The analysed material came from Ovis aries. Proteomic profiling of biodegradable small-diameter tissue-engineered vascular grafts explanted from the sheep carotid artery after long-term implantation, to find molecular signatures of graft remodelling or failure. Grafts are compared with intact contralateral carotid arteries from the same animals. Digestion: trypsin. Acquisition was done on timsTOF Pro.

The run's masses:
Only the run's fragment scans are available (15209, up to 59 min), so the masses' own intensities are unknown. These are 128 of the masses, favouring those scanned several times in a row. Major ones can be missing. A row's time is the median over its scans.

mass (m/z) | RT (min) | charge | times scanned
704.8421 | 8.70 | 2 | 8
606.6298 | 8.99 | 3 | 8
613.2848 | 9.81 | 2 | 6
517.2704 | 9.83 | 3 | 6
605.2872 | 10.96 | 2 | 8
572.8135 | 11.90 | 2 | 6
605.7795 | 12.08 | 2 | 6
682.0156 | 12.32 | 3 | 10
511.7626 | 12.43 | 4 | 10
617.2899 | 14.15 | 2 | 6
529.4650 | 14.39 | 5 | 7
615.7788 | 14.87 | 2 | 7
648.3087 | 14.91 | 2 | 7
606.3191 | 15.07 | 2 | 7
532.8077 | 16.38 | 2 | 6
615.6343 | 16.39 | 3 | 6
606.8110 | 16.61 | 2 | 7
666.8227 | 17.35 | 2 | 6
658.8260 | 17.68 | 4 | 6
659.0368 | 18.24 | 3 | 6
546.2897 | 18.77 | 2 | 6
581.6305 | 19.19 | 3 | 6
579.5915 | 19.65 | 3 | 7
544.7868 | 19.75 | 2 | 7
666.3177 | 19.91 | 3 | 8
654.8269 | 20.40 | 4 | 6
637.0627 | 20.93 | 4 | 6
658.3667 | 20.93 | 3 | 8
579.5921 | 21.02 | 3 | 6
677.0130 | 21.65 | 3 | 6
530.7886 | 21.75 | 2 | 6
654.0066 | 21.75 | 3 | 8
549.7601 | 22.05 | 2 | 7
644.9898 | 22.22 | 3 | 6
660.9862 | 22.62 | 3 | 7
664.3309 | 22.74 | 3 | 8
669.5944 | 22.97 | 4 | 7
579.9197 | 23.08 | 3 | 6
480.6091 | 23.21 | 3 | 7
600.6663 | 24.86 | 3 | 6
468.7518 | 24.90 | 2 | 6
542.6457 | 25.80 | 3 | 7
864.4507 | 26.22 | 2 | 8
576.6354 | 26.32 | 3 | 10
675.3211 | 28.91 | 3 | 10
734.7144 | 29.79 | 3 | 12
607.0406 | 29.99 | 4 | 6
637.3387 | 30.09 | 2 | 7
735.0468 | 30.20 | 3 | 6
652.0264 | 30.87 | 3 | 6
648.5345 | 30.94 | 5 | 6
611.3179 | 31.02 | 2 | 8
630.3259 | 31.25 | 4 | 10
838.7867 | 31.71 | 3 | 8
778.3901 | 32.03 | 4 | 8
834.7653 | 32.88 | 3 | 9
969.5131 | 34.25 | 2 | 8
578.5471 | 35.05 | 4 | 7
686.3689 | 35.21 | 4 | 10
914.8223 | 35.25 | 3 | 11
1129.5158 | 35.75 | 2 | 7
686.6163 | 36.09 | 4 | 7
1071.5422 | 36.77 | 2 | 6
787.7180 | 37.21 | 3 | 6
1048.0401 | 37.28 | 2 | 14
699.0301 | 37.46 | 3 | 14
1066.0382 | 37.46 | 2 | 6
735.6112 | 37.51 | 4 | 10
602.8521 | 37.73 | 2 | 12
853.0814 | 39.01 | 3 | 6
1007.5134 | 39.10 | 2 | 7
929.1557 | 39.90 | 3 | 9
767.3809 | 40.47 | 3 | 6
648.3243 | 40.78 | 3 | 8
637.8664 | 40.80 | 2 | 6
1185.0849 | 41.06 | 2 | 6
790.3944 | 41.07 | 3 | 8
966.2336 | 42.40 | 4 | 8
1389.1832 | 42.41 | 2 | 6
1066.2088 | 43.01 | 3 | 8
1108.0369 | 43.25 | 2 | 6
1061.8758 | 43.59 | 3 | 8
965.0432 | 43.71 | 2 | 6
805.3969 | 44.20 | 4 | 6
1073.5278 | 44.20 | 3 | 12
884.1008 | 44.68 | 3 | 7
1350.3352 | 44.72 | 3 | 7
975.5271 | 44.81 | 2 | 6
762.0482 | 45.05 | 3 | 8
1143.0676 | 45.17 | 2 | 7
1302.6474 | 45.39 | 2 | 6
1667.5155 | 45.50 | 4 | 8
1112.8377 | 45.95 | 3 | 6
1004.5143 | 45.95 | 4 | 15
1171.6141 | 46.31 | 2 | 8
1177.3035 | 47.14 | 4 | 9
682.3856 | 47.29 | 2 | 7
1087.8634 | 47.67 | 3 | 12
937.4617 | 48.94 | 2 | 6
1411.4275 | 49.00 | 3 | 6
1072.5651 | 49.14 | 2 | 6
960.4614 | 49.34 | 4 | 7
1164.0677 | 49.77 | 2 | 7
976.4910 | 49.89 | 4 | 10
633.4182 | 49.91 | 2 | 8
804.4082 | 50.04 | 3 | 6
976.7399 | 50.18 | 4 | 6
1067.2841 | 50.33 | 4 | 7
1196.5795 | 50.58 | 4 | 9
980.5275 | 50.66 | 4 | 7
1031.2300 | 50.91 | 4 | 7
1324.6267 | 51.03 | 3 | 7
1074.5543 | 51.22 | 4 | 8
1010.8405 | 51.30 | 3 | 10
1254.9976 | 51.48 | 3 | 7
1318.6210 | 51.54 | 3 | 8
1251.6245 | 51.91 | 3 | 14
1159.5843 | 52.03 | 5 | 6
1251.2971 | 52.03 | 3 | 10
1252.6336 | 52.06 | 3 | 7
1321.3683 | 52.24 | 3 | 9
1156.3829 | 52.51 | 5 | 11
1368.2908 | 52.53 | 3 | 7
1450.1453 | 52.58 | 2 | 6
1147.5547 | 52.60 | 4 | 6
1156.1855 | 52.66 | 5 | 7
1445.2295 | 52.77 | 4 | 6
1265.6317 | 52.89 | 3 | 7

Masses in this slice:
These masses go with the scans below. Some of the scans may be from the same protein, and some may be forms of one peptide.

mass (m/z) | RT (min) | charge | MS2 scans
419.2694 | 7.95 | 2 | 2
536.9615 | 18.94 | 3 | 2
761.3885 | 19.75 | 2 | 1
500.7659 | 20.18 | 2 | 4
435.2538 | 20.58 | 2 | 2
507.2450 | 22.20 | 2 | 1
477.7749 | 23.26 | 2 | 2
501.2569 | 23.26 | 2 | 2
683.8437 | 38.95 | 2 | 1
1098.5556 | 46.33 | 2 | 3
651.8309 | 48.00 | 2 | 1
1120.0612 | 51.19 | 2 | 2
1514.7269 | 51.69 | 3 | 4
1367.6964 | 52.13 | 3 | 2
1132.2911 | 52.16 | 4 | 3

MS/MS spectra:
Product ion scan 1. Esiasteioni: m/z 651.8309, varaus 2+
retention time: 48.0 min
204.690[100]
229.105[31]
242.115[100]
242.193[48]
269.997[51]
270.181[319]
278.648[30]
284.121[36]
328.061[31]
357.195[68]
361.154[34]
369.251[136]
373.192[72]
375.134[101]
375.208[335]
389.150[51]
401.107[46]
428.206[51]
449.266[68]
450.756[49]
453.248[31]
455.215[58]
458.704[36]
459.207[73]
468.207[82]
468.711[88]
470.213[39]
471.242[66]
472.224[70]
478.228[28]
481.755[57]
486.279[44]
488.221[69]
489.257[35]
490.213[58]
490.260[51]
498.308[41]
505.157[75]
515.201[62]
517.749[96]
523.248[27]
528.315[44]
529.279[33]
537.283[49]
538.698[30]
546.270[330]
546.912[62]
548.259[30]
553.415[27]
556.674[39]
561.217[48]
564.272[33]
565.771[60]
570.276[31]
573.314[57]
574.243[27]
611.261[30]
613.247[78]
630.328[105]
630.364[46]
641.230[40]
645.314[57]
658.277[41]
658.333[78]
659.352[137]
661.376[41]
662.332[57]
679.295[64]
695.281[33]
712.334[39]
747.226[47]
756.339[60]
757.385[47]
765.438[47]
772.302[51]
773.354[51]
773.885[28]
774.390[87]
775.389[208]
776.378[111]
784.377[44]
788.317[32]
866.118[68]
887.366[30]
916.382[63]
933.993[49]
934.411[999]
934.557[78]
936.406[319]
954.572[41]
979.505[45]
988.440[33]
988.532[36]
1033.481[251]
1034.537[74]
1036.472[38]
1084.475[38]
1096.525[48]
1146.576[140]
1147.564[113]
Peptide call: [Carbamyl]-LLVC[Carbamidomethyl]DLGNPMK
How sure: 90%
Peaks accounted for:
- 270.181: b2
- 357.195: y3-H2O
- 369.251: b3
- 373.192: internal LVC[Carbamidomethyl]
- 375.134: internal VC[Carbamidomethyl]D
- 375.208: y3
- 389.150: internal C[Carbamidomethyl]DL
- 458.704: y8-H2O++
- 471.242: y4-H2O
- 472.224: y4-NH3
- 488.221: internal LVC[Carbamidomethyl]D
- 489.257: y4
- 529.279: b4
- 546.270: y5
- 659.352: y6
- 757.385: b6
- 774.390: y7
- 934.411: y8
- 1033.481: y9
- 1146.576: y10

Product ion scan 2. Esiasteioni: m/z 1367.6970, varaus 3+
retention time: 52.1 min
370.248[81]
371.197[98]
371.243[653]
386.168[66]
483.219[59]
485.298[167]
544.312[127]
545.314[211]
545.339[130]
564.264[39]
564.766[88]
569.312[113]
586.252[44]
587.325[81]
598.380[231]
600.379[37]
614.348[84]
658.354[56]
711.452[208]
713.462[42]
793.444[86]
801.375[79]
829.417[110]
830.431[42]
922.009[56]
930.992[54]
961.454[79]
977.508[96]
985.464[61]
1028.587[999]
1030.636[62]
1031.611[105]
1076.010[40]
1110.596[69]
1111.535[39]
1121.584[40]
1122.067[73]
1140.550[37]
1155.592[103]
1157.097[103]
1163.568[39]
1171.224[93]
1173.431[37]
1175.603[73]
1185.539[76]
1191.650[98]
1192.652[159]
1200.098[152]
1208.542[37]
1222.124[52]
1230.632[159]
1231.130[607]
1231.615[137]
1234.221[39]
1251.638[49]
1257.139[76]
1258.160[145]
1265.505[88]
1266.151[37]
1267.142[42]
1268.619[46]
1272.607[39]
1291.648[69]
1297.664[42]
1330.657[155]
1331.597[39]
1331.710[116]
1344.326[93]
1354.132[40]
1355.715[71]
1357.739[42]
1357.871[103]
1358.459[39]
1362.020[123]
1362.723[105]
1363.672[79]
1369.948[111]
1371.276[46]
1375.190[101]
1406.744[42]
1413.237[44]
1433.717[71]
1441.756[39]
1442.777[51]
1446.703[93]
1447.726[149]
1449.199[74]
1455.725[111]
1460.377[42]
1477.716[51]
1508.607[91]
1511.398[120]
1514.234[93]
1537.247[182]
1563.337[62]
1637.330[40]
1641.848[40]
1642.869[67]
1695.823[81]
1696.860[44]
Peptide call: VVLGGPGSYFWQGQILSATQEQIAESYYPGYLINPVR
How sure: 90%
Peaks accounted for:
- 371.243: y3
- 386.168: internal QEQ
- 544.312: internal PGYLI
- 658.354: internal PGYLIN
- 711.452: y6
- 830.431: b9
- 977.508: b10
- 1028.587: y9
- 1191.650: y10
- 1200.098: y21++
- 1291.648: b12
- 1330.657: b13-H2O
- 1362.020: precursor-NH3+++
- 1441.756: y12
- 1641.848: y14

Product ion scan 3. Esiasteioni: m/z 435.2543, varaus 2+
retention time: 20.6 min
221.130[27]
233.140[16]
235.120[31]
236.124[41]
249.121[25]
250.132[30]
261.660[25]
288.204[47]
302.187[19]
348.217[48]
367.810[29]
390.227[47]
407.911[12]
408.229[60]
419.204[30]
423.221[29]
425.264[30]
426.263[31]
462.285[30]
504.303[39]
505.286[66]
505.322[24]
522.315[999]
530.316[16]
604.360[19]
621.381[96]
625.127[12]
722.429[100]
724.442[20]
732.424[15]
Peptide call: FTVPHLR
How sure: 99%
Peaks accounted for:
- 221.130: a2
- 235.120: internal PH
- 249.121: b2
- 261.660: y4++
- 288.204: y2
- 408.229: y3-NH3
- 425.264: y3
- 504.303: y4-H2O
- 505.286: y4-NH3
- 522.315: y4
- 604.360: y5-NH3
- 621.381: y5
- 722.429: y6

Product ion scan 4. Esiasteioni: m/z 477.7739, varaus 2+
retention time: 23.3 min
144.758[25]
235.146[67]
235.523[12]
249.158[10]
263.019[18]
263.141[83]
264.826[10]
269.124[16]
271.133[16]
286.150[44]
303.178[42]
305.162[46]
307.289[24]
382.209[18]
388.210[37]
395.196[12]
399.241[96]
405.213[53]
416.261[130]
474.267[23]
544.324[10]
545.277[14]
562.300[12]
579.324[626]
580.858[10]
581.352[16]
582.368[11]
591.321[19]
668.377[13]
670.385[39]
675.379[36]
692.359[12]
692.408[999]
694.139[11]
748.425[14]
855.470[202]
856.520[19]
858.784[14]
Peptide call: VYIYLQR
How sure: 99%
Peaks accounted for:
- 235.146: a2
- 263.141: b2
- 286.150: y2-NH3
- 303.178: y2
- 405.213: internal YLQ
- 416.261: y3
- 562.300: y4-NH3
- 579.324: y4
- 675.379: y5-NH3
- 692.408: y5
- 855.470: y6

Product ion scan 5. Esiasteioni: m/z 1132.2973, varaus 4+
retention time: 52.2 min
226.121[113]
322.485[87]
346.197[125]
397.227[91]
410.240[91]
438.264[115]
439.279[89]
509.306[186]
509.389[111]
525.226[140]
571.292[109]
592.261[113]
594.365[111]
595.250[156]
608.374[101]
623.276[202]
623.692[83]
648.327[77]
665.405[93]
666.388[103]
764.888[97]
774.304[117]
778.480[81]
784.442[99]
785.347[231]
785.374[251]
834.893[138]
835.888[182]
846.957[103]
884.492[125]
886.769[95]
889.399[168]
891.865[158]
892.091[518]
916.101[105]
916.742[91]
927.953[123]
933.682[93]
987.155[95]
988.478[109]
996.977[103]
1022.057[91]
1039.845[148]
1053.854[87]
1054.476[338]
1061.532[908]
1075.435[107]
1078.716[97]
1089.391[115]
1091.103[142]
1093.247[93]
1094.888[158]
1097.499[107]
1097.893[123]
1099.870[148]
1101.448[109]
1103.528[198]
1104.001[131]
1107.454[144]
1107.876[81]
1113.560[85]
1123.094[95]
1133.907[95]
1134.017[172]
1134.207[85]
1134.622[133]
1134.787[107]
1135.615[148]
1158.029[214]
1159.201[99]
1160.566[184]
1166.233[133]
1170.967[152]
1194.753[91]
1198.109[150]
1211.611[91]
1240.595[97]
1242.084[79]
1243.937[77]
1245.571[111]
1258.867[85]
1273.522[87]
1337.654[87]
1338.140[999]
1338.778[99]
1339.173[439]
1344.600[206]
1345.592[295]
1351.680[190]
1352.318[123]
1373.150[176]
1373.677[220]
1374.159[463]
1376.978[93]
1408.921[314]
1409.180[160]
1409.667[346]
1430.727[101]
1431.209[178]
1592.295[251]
Peptide call: EAMQQADDWLGVPQVIAPEEIVDPNVDEHSVMTYLSQFPK
How sure: 60%
Peaks accounted for:
- 774.304: b7
- 892.091: y23+++
- 1061.532: y28+++
- 1075.435: b9
- 1103.528: y19++
- 1113.560: y30+++
- 1337.654: y23++
- 1344.600: b12
- 1345.592: b12 iso1
- 1373.150: y24++

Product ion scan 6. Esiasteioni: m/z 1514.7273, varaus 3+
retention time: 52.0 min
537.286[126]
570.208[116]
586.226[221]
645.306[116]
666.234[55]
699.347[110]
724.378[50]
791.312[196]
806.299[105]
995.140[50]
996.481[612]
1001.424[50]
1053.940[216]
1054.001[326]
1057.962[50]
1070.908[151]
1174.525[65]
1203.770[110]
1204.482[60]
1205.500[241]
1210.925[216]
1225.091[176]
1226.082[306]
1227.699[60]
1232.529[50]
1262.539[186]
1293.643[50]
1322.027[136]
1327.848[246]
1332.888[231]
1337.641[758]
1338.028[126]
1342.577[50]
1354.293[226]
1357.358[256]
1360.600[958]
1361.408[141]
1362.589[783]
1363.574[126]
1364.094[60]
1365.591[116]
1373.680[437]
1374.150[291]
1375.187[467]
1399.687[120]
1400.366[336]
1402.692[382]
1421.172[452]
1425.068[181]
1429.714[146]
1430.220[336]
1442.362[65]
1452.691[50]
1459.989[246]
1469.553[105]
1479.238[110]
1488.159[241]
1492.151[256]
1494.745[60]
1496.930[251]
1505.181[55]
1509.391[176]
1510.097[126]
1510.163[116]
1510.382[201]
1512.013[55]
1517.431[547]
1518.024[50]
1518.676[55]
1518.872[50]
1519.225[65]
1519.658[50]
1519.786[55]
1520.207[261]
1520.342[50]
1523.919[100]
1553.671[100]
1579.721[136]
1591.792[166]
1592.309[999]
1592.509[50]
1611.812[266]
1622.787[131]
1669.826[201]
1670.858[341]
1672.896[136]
Peptide call: EAM[Oxidation]QQADDWLGVPQVIAPEEIVDPNVDEHSVMTYLSQFPK
How sure: 60%
Peaks accounted for:
- 586.226: b5-H2O
- 996.481: y17++
- 1054.001: y18++
- 1204.482: b10
- 1337.641: y23++
- 1342.577: b12-H2O
- 1360.600: b12
- 1421.172: y25-NH3++
- 1429.714: y25++
- 1430.220: y25++ iso1
- 1479.238: y26++
- 1591.792: y28++
- 1669.826: y30++

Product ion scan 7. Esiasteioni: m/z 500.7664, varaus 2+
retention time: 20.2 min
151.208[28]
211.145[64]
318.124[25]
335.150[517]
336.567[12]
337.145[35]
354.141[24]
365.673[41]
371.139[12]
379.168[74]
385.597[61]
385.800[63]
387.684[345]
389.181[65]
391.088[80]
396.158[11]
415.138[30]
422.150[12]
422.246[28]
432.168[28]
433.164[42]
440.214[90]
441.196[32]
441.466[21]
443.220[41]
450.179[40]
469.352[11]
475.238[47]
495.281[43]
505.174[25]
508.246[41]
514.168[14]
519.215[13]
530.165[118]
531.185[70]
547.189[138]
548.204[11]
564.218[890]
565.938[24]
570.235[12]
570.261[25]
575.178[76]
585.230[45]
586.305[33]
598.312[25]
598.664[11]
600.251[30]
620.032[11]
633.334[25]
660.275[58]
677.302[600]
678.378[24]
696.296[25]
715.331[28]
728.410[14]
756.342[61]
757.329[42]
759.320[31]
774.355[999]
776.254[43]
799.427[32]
Peptide call: LLPLNDC[Carbamidomethyl]R
How sure: 99%
Peaks accounted for:
- 211.145: internal LP
- 318.124: y2-NH3
- 335.150: y2
- 379.168: y6-NH3++
- 387.684: y6++
- 432.168: y3-H2O
- 440.214: internal PLND
- 450.179: y3
- 547.189: y4-NH3
- 564.218: y4
- 660.275: y5-NH3
- 677.302: y5
- 756.342: y6-H2O
- 757.329: y6-NH3
- 774.355: y6

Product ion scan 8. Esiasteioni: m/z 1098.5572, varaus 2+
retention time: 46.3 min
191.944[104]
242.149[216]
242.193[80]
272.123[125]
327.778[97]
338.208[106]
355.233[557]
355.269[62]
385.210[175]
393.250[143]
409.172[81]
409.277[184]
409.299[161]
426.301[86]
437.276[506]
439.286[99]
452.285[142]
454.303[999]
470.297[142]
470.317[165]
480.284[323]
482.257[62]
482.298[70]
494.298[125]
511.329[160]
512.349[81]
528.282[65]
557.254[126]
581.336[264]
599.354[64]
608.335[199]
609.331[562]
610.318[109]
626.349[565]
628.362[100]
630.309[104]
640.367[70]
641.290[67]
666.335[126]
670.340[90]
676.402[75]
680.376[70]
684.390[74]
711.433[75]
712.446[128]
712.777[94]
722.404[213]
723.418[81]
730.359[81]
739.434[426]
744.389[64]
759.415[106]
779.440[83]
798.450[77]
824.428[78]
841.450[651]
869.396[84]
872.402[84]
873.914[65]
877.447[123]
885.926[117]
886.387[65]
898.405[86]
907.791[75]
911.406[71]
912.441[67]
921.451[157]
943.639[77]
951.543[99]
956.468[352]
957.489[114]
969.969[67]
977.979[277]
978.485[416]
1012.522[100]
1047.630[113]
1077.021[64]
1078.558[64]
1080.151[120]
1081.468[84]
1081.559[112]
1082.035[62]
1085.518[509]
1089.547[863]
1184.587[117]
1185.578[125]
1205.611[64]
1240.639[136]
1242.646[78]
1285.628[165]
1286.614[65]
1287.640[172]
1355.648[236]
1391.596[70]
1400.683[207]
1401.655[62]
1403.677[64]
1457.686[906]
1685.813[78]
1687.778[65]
Peptide call: QILVGDIGDTVEDPYTSFVK
How sure: 99%
Peaks accounted for:
- 242.149: b2
- 272.123: internal VGD
- 338.208: b3-NH3
- 355.233: b3
- 385.210: internal LVGD
- 393.250: y3
- 437.276: b4-NH3
- 454.303: b4
- 480.284: y4
- 494.298: b5-NH3
- 511.329: b5
- 581.336: y5
- 608.335: b6-H2O
- 609.331: b6-NH3
- 626.349: b6
- 722.404: b7-NH3
- 739.434: b7
- 744.389: y6
- 779.440: b8-NH3
- 824.428: y7-NH3
- 841.450: y7
- 912.441: y17-H2O++
- 921.451: y17++
- 956.468: y8
- 977.979: y18++
- 978.485: y18++ iso1
- 1012.522: b10
- 1085.518: y9
- 1089.547: precursor-H2O++
- 1184.587: y10
- 1240.639: b12
- 1285.628: y11
- 1355.648: b13
- 1400.683: y12
- 1457.686: y13
- 1685.813: y15

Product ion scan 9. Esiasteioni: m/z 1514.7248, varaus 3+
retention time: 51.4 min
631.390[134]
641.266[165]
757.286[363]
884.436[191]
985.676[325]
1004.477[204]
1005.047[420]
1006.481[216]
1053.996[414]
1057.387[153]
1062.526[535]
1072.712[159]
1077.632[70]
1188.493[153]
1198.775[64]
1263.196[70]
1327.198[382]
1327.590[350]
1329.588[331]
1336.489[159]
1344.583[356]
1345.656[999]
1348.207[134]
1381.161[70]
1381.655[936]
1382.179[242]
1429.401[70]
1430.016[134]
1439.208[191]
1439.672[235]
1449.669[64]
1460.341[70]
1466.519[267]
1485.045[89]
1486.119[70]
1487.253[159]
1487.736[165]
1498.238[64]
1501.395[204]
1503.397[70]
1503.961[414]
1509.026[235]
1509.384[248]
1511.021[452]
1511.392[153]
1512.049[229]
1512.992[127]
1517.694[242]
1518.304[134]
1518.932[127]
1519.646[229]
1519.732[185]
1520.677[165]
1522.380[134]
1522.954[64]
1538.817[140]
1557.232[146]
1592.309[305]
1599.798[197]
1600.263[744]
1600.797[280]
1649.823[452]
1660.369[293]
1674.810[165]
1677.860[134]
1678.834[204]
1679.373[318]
Peptide call: EAMQQADDWLGVPQVIAPEEIVDPNVDEHSVM[Oxidation]TYLSQFPK
How sure: 60%
Peaks accounted for:
- 641.266: b6-H2O
- 757.286: b7-NH3
- 1004.477: y17++
- 1057.387: b9-H2O
- 1188.493: b10
- 1327.590: b12-NH3
- 1344.583: b12
- 1345.656: y23++
- 1381.161: y24++
- 1487.253: y26++
- 1509.026: precursor-NH3+++
- 1599.798: y28++
- 1677.860: y30++

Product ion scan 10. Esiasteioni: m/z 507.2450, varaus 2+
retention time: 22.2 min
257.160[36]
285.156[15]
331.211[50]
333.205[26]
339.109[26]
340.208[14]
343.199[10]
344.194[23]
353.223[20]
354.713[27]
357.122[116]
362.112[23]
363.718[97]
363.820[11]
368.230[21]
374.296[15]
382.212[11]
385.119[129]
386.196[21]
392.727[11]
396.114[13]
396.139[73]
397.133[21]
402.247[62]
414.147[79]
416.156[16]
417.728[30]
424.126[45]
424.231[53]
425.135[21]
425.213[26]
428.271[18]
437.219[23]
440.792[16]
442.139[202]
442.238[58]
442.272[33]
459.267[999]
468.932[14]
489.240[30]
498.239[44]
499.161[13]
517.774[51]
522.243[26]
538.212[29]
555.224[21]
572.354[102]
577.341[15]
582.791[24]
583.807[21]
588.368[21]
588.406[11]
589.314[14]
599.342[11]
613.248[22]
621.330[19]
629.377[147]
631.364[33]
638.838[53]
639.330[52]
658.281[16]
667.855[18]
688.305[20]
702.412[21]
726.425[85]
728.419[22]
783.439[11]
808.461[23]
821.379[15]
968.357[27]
Peptide call: C[Pyro-carbamidomethyl]SGPGLGAGVR
How sure: 75%
Peaks accounted for:
- 257.160: y2-NH3
- 285.156: internal GAGV
- 331.211: y3
- 357.122: a4
- 363.718: y8++
- 385.119: b4
- 402.247: y4
- 414.147: a5
- 424.126: b5-H2O
- 442.139: b5
- 442.238: y5-NH3
- 459.267: y5
- 498.239: precursor-H2O++
- 555.224: b6
- 572.354: y6
- 629.377: y7
- 726.425: y8
- 783.439: y9

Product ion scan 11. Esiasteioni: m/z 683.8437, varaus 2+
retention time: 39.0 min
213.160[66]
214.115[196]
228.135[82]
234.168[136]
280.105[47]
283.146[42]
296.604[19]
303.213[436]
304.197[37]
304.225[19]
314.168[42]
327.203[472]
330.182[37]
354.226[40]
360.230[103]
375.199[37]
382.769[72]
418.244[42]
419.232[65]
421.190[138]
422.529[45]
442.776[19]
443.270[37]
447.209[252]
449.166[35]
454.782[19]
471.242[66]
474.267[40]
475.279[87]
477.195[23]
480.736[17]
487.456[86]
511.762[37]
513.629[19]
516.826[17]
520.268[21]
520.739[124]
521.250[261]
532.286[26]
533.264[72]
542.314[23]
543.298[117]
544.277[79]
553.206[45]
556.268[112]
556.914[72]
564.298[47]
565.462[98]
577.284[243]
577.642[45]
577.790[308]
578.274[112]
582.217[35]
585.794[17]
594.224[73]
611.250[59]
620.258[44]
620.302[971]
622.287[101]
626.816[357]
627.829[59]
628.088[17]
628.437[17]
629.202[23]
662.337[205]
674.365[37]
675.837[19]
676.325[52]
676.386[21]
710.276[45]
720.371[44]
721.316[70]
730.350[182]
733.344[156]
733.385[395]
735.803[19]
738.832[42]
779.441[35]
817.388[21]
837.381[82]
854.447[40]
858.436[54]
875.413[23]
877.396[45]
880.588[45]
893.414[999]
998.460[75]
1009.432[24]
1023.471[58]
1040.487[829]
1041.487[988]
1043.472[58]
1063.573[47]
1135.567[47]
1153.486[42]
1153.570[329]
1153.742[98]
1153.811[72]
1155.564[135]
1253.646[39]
Peptide call: [Carbamyl]-AVLFC[Carbamidomethyl]LSDDKR
How sure: 85%
Peaks accounted for:
- 213.160: internal VL
- 214.115: b2
- 303.213: y2
- 327.203: b3
- 360.230: internal VLF
- 418.244: y3
- 421.190: internal LFC[Carbamidomethyl]
- 447.209: y7++
- 474.267: b4
- 520.739: y8++
- 533.264: y4
- 577.284: y9++
- 577.790: y9++ iso1
- 620.302: y5
- 626.816: y10++
- 733.385: y6
- 875.413: y7-H2O
- 893.414: y7
- 1023.471: y8-NH3
- 1040.487: y8
- 1041.487: y8 iso1
- 1135.567: y9-H2O
- 1153.570: y9

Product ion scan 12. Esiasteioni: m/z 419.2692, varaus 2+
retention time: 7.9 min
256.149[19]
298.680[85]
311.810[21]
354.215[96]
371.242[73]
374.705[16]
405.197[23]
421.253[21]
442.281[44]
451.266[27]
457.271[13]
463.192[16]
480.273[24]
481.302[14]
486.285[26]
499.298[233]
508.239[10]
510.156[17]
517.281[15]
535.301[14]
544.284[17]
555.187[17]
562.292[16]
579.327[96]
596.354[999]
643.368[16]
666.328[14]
Peptide call: LKPGAPVR
How sure: 99%
Peaks accounted for:
- 298.680: y6++
- 354.215: y3-NH3
- 371.242: y3
- 442.281: y4
- 499.298: y5
- 579.327: y6-NH3
- 596.354: y6

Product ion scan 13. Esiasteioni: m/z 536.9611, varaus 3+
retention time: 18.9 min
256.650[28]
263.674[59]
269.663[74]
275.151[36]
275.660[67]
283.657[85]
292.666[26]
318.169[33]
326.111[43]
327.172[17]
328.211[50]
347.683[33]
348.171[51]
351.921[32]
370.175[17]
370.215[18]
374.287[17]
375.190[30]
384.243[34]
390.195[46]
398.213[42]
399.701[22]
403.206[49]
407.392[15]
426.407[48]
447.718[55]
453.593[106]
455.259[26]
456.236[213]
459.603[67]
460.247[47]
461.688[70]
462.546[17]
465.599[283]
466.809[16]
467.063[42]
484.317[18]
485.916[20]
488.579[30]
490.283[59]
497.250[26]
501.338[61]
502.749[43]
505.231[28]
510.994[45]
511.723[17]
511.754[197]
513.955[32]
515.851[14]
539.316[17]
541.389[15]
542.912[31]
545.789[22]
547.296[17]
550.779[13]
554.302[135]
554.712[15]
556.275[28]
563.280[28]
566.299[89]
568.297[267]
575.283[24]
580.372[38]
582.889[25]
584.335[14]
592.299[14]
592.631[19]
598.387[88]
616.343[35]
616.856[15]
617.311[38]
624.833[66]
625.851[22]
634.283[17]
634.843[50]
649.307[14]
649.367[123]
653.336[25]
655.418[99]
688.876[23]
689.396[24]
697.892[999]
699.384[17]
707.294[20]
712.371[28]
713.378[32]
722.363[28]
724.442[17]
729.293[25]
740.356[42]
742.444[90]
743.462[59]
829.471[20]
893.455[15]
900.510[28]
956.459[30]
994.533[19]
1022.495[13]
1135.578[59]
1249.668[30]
Peptide call: DVPGRSPASSGPQILK
How sure: 99%
Peaks accounted for:
- 328.211: y6++
- 398.213: internal PGRS
- 465.599: y14+++
- 484.317: y4-NH3
- 490.283: y10-H2O++
- 497.250: b11-H2O++
- 501.338: y4
- 566.299: internal PGRSPA
- 598.387: y5
- 649.367: y13++
- 655.418: y6
- 688.876: y14-H2O++
- 697.892: y14++
- 724.442: y7-H2O
- 742.444: y7
- 829.471: y8
- 900.510: y9

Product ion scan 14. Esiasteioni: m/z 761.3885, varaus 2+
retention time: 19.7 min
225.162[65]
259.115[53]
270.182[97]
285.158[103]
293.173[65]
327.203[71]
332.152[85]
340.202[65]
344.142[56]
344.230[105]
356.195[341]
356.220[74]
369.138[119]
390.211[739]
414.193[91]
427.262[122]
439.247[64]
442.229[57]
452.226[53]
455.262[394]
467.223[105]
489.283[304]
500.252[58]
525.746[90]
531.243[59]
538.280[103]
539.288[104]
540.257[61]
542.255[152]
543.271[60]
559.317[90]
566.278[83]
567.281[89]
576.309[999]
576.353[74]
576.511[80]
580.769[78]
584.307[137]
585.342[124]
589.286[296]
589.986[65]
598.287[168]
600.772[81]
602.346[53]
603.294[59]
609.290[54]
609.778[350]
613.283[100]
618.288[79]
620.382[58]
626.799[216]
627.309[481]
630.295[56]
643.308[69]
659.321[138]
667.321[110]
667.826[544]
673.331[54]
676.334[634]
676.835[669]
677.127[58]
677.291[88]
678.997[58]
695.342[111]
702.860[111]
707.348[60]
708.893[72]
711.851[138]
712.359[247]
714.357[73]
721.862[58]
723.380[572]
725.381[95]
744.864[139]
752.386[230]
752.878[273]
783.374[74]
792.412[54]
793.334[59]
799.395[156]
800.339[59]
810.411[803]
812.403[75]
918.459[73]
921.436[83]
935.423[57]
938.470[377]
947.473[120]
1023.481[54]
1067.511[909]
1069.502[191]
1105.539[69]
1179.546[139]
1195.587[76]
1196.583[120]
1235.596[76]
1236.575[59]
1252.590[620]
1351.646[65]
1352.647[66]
Peptide call: VAVGQEQSFSVNTR
How sure: 99%
Peaks accounted for:
- 270.182: b3
- 285.158: internal VGQ
- 327.203: b4
- 356.195: internal AVGQ
- 390.211: y3
- 455.262: b5
- 489.283: y4
- 525.746: y9-NH3++
- 567.281: b6-NH3
- 576.309: y5
- 584.307: b6
- 589.286: y10-H2O++
- 598.287: y10++
- 618.288: y11-NH3++
- 626.799: y11++
- 667.321: y12-H2O++
- 667.826: y12-NH3++
- 676.334: y12++
- 676.835: y12++ iso1
- 695.342: b7-NH3
- 711.851: y13++
- 712.359: b7
- 723.380: y6
- 752.386: precursor-H2O++
- 752.878: precursor-NH3++
- 792.412: y7-H2O
- 799.395: b8
- 810.411: y7
- 921.436: y8-NH3
- 938.470: y8
- 1067.511: y9
- 1195.587: y10
- 1252.590: y11
- 1351.646: y12
- 1352.647: y12 iso1

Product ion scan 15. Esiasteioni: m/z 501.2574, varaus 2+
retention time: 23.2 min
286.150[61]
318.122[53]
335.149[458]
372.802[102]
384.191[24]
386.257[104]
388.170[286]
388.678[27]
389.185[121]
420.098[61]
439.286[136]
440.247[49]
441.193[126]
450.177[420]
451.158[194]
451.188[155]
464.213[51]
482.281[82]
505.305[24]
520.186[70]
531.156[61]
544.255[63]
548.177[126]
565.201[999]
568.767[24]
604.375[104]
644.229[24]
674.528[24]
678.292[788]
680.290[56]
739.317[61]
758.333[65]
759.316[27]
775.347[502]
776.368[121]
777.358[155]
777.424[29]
Relative to scan 7, the neutral mass is about 0.98 Da heavier. Recurring here: that scan's y2 and y3. Shifted by that mass, divided by the ion's charge: that scan's y4 to 565.201, y5 to 678.292, y6 to 775.347, y6++ to 388.170.
Peptide call: LLPLN[Deamidated]DC[Carbamidomethyl]R
How sure: 95%
Peaks accounted for:
- 318.122: y2-NH3
- 335.149: y2
- 388.170: y6++
- 450.177: y3
- 548.177: y4-NH3
- 565.201: y4
- 678.292: y5
- 775.347: y6

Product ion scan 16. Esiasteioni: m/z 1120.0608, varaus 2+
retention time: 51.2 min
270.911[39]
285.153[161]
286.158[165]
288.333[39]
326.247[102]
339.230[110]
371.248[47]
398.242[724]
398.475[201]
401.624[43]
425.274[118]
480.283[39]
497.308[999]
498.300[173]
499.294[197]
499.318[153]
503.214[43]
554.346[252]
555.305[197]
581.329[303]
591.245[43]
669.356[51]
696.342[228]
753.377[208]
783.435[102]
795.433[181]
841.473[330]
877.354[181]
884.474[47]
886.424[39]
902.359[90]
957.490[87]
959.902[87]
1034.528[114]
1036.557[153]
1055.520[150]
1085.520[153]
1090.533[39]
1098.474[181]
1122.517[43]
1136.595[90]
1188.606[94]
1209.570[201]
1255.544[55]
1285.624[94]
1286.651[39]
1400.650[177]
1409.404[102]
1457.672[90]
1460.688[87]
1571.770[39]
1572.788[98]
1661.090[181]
Relative to scan 8, this peptide measures about 43.01 Da heavier. The peaks in common include that scan's y4, y5, y9, y11 and y13. Shifted by that mass: scan 8's b2 to 285.153, b3 to 398.242, b4 to 497.308, b6 to 669.356, b10 to 1055.520.
Peptide call: [Carbamyl]-QILVGDIGDTVEDPYTSFVK
How sure: 90%
Peaks accounted for:
- 285.153: b2
- 398.242: b3
- 480.283: y4
- 497.308: b4
- 581.329: y5
- 669.356: b6
- 1034.528: y19++
- 1055.520: b10
- 1085.520: y9
- 1136.595: b11-H2O
- 1285.624: y11
- 1400.650: y12
- 1457.672: y13

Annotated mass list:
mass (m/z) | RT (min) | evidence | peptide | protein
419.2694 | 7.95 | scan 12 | LKPGAPVR | FLNC
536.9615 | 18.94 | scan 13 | DVPGRSPASSGPQILK | ITGA5
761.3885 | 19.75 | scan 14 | VAVGQEQSFSVNTR | FLNC
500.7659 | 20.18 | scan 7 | LLPLNDC[Carbamidomethyl]R | Bromodomain adjacent to zinc finger domain protein 1A (A0A835ZWZ5)
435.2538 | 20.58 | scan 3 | FTVPHLR | ITGA5
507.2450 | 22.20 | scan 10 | C[Pyro-carbamidomethyl]SGPGLGAGVR (uncertain) | FLNC, if the peptide is right
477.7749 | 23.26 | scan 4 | VYIYLQR | ITGA5
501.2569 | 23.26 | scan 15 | LLPLN[Deamidated]DC[Carbamidomethyl]R | Bromodomain adjacent to zinc finger domain protein 1A (A0A835ZWZ5)
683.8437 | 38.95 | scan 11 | [Carbamyl]-AVLFC[Carbamidomethyl]LSDDKR | Bromodomain adjacent to zinc finger domain protein 1A (A0A835ZWZ5)
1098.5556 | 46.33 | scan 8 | QILVGDIGDTVEDPYTSFVK | Bromodomain adjacent to zinc finger domain protein 1A (A0A835ZWZ5)
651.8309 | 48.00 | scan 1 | [Carbamyl]-LLVC[Carbamidomethyl]DLGNPMK | ITGA5
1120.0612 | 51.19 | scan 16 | [Carbamyl]-QILVGDIGDTVEDPYTSFVK | Bromodomain adjacent to zinc finger domain protein 1A (A0A835ZWZ5)
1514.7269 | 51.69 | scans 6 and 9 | EAM[Oxidation]QQADDWLGVPQVIAPEEIVDPNVDEHSVMTYLSQFPK (uncertain) | FLNC, if the peptide is right
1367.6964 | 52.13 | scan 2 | VVLGGPGSYFWQGQILSATQEQIAESYYPGYLINPVR | ITGA5
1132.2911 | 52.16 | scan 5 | EAMQQADDWLGVPQVIAPEEIVDPNVDEHSVMTYLSQFPK (uncertain) | FLNC, if the peptide is right

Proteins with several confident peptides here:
- Scans 1, 2, 3, 4 and 13: 5 peptides of Integrin subunit alpha 5 (ITGA5, A0AC11BZJ9). These scans cover residues 268-304, 414-420, 777-787, 798-804 and 946-961 of its 1100 residues.
- Scans 7, 8, 11, 15 and 16: 3 peptides of Bromodomain adjacent to zinc finger domain protein 1A (JEQ12_007918, A0A835ZWZ5). These scans cover residues 1580-1590 and 1599-1626 of its 1711 residues.
- Scans 12 and 14: 2 peptides of Filamin C (FLNC, A0AC11B365). These scans cover residues 263-270 and 979-992 of its 2720 residues. Scans 5, 6, 9 and 10 may belong here too.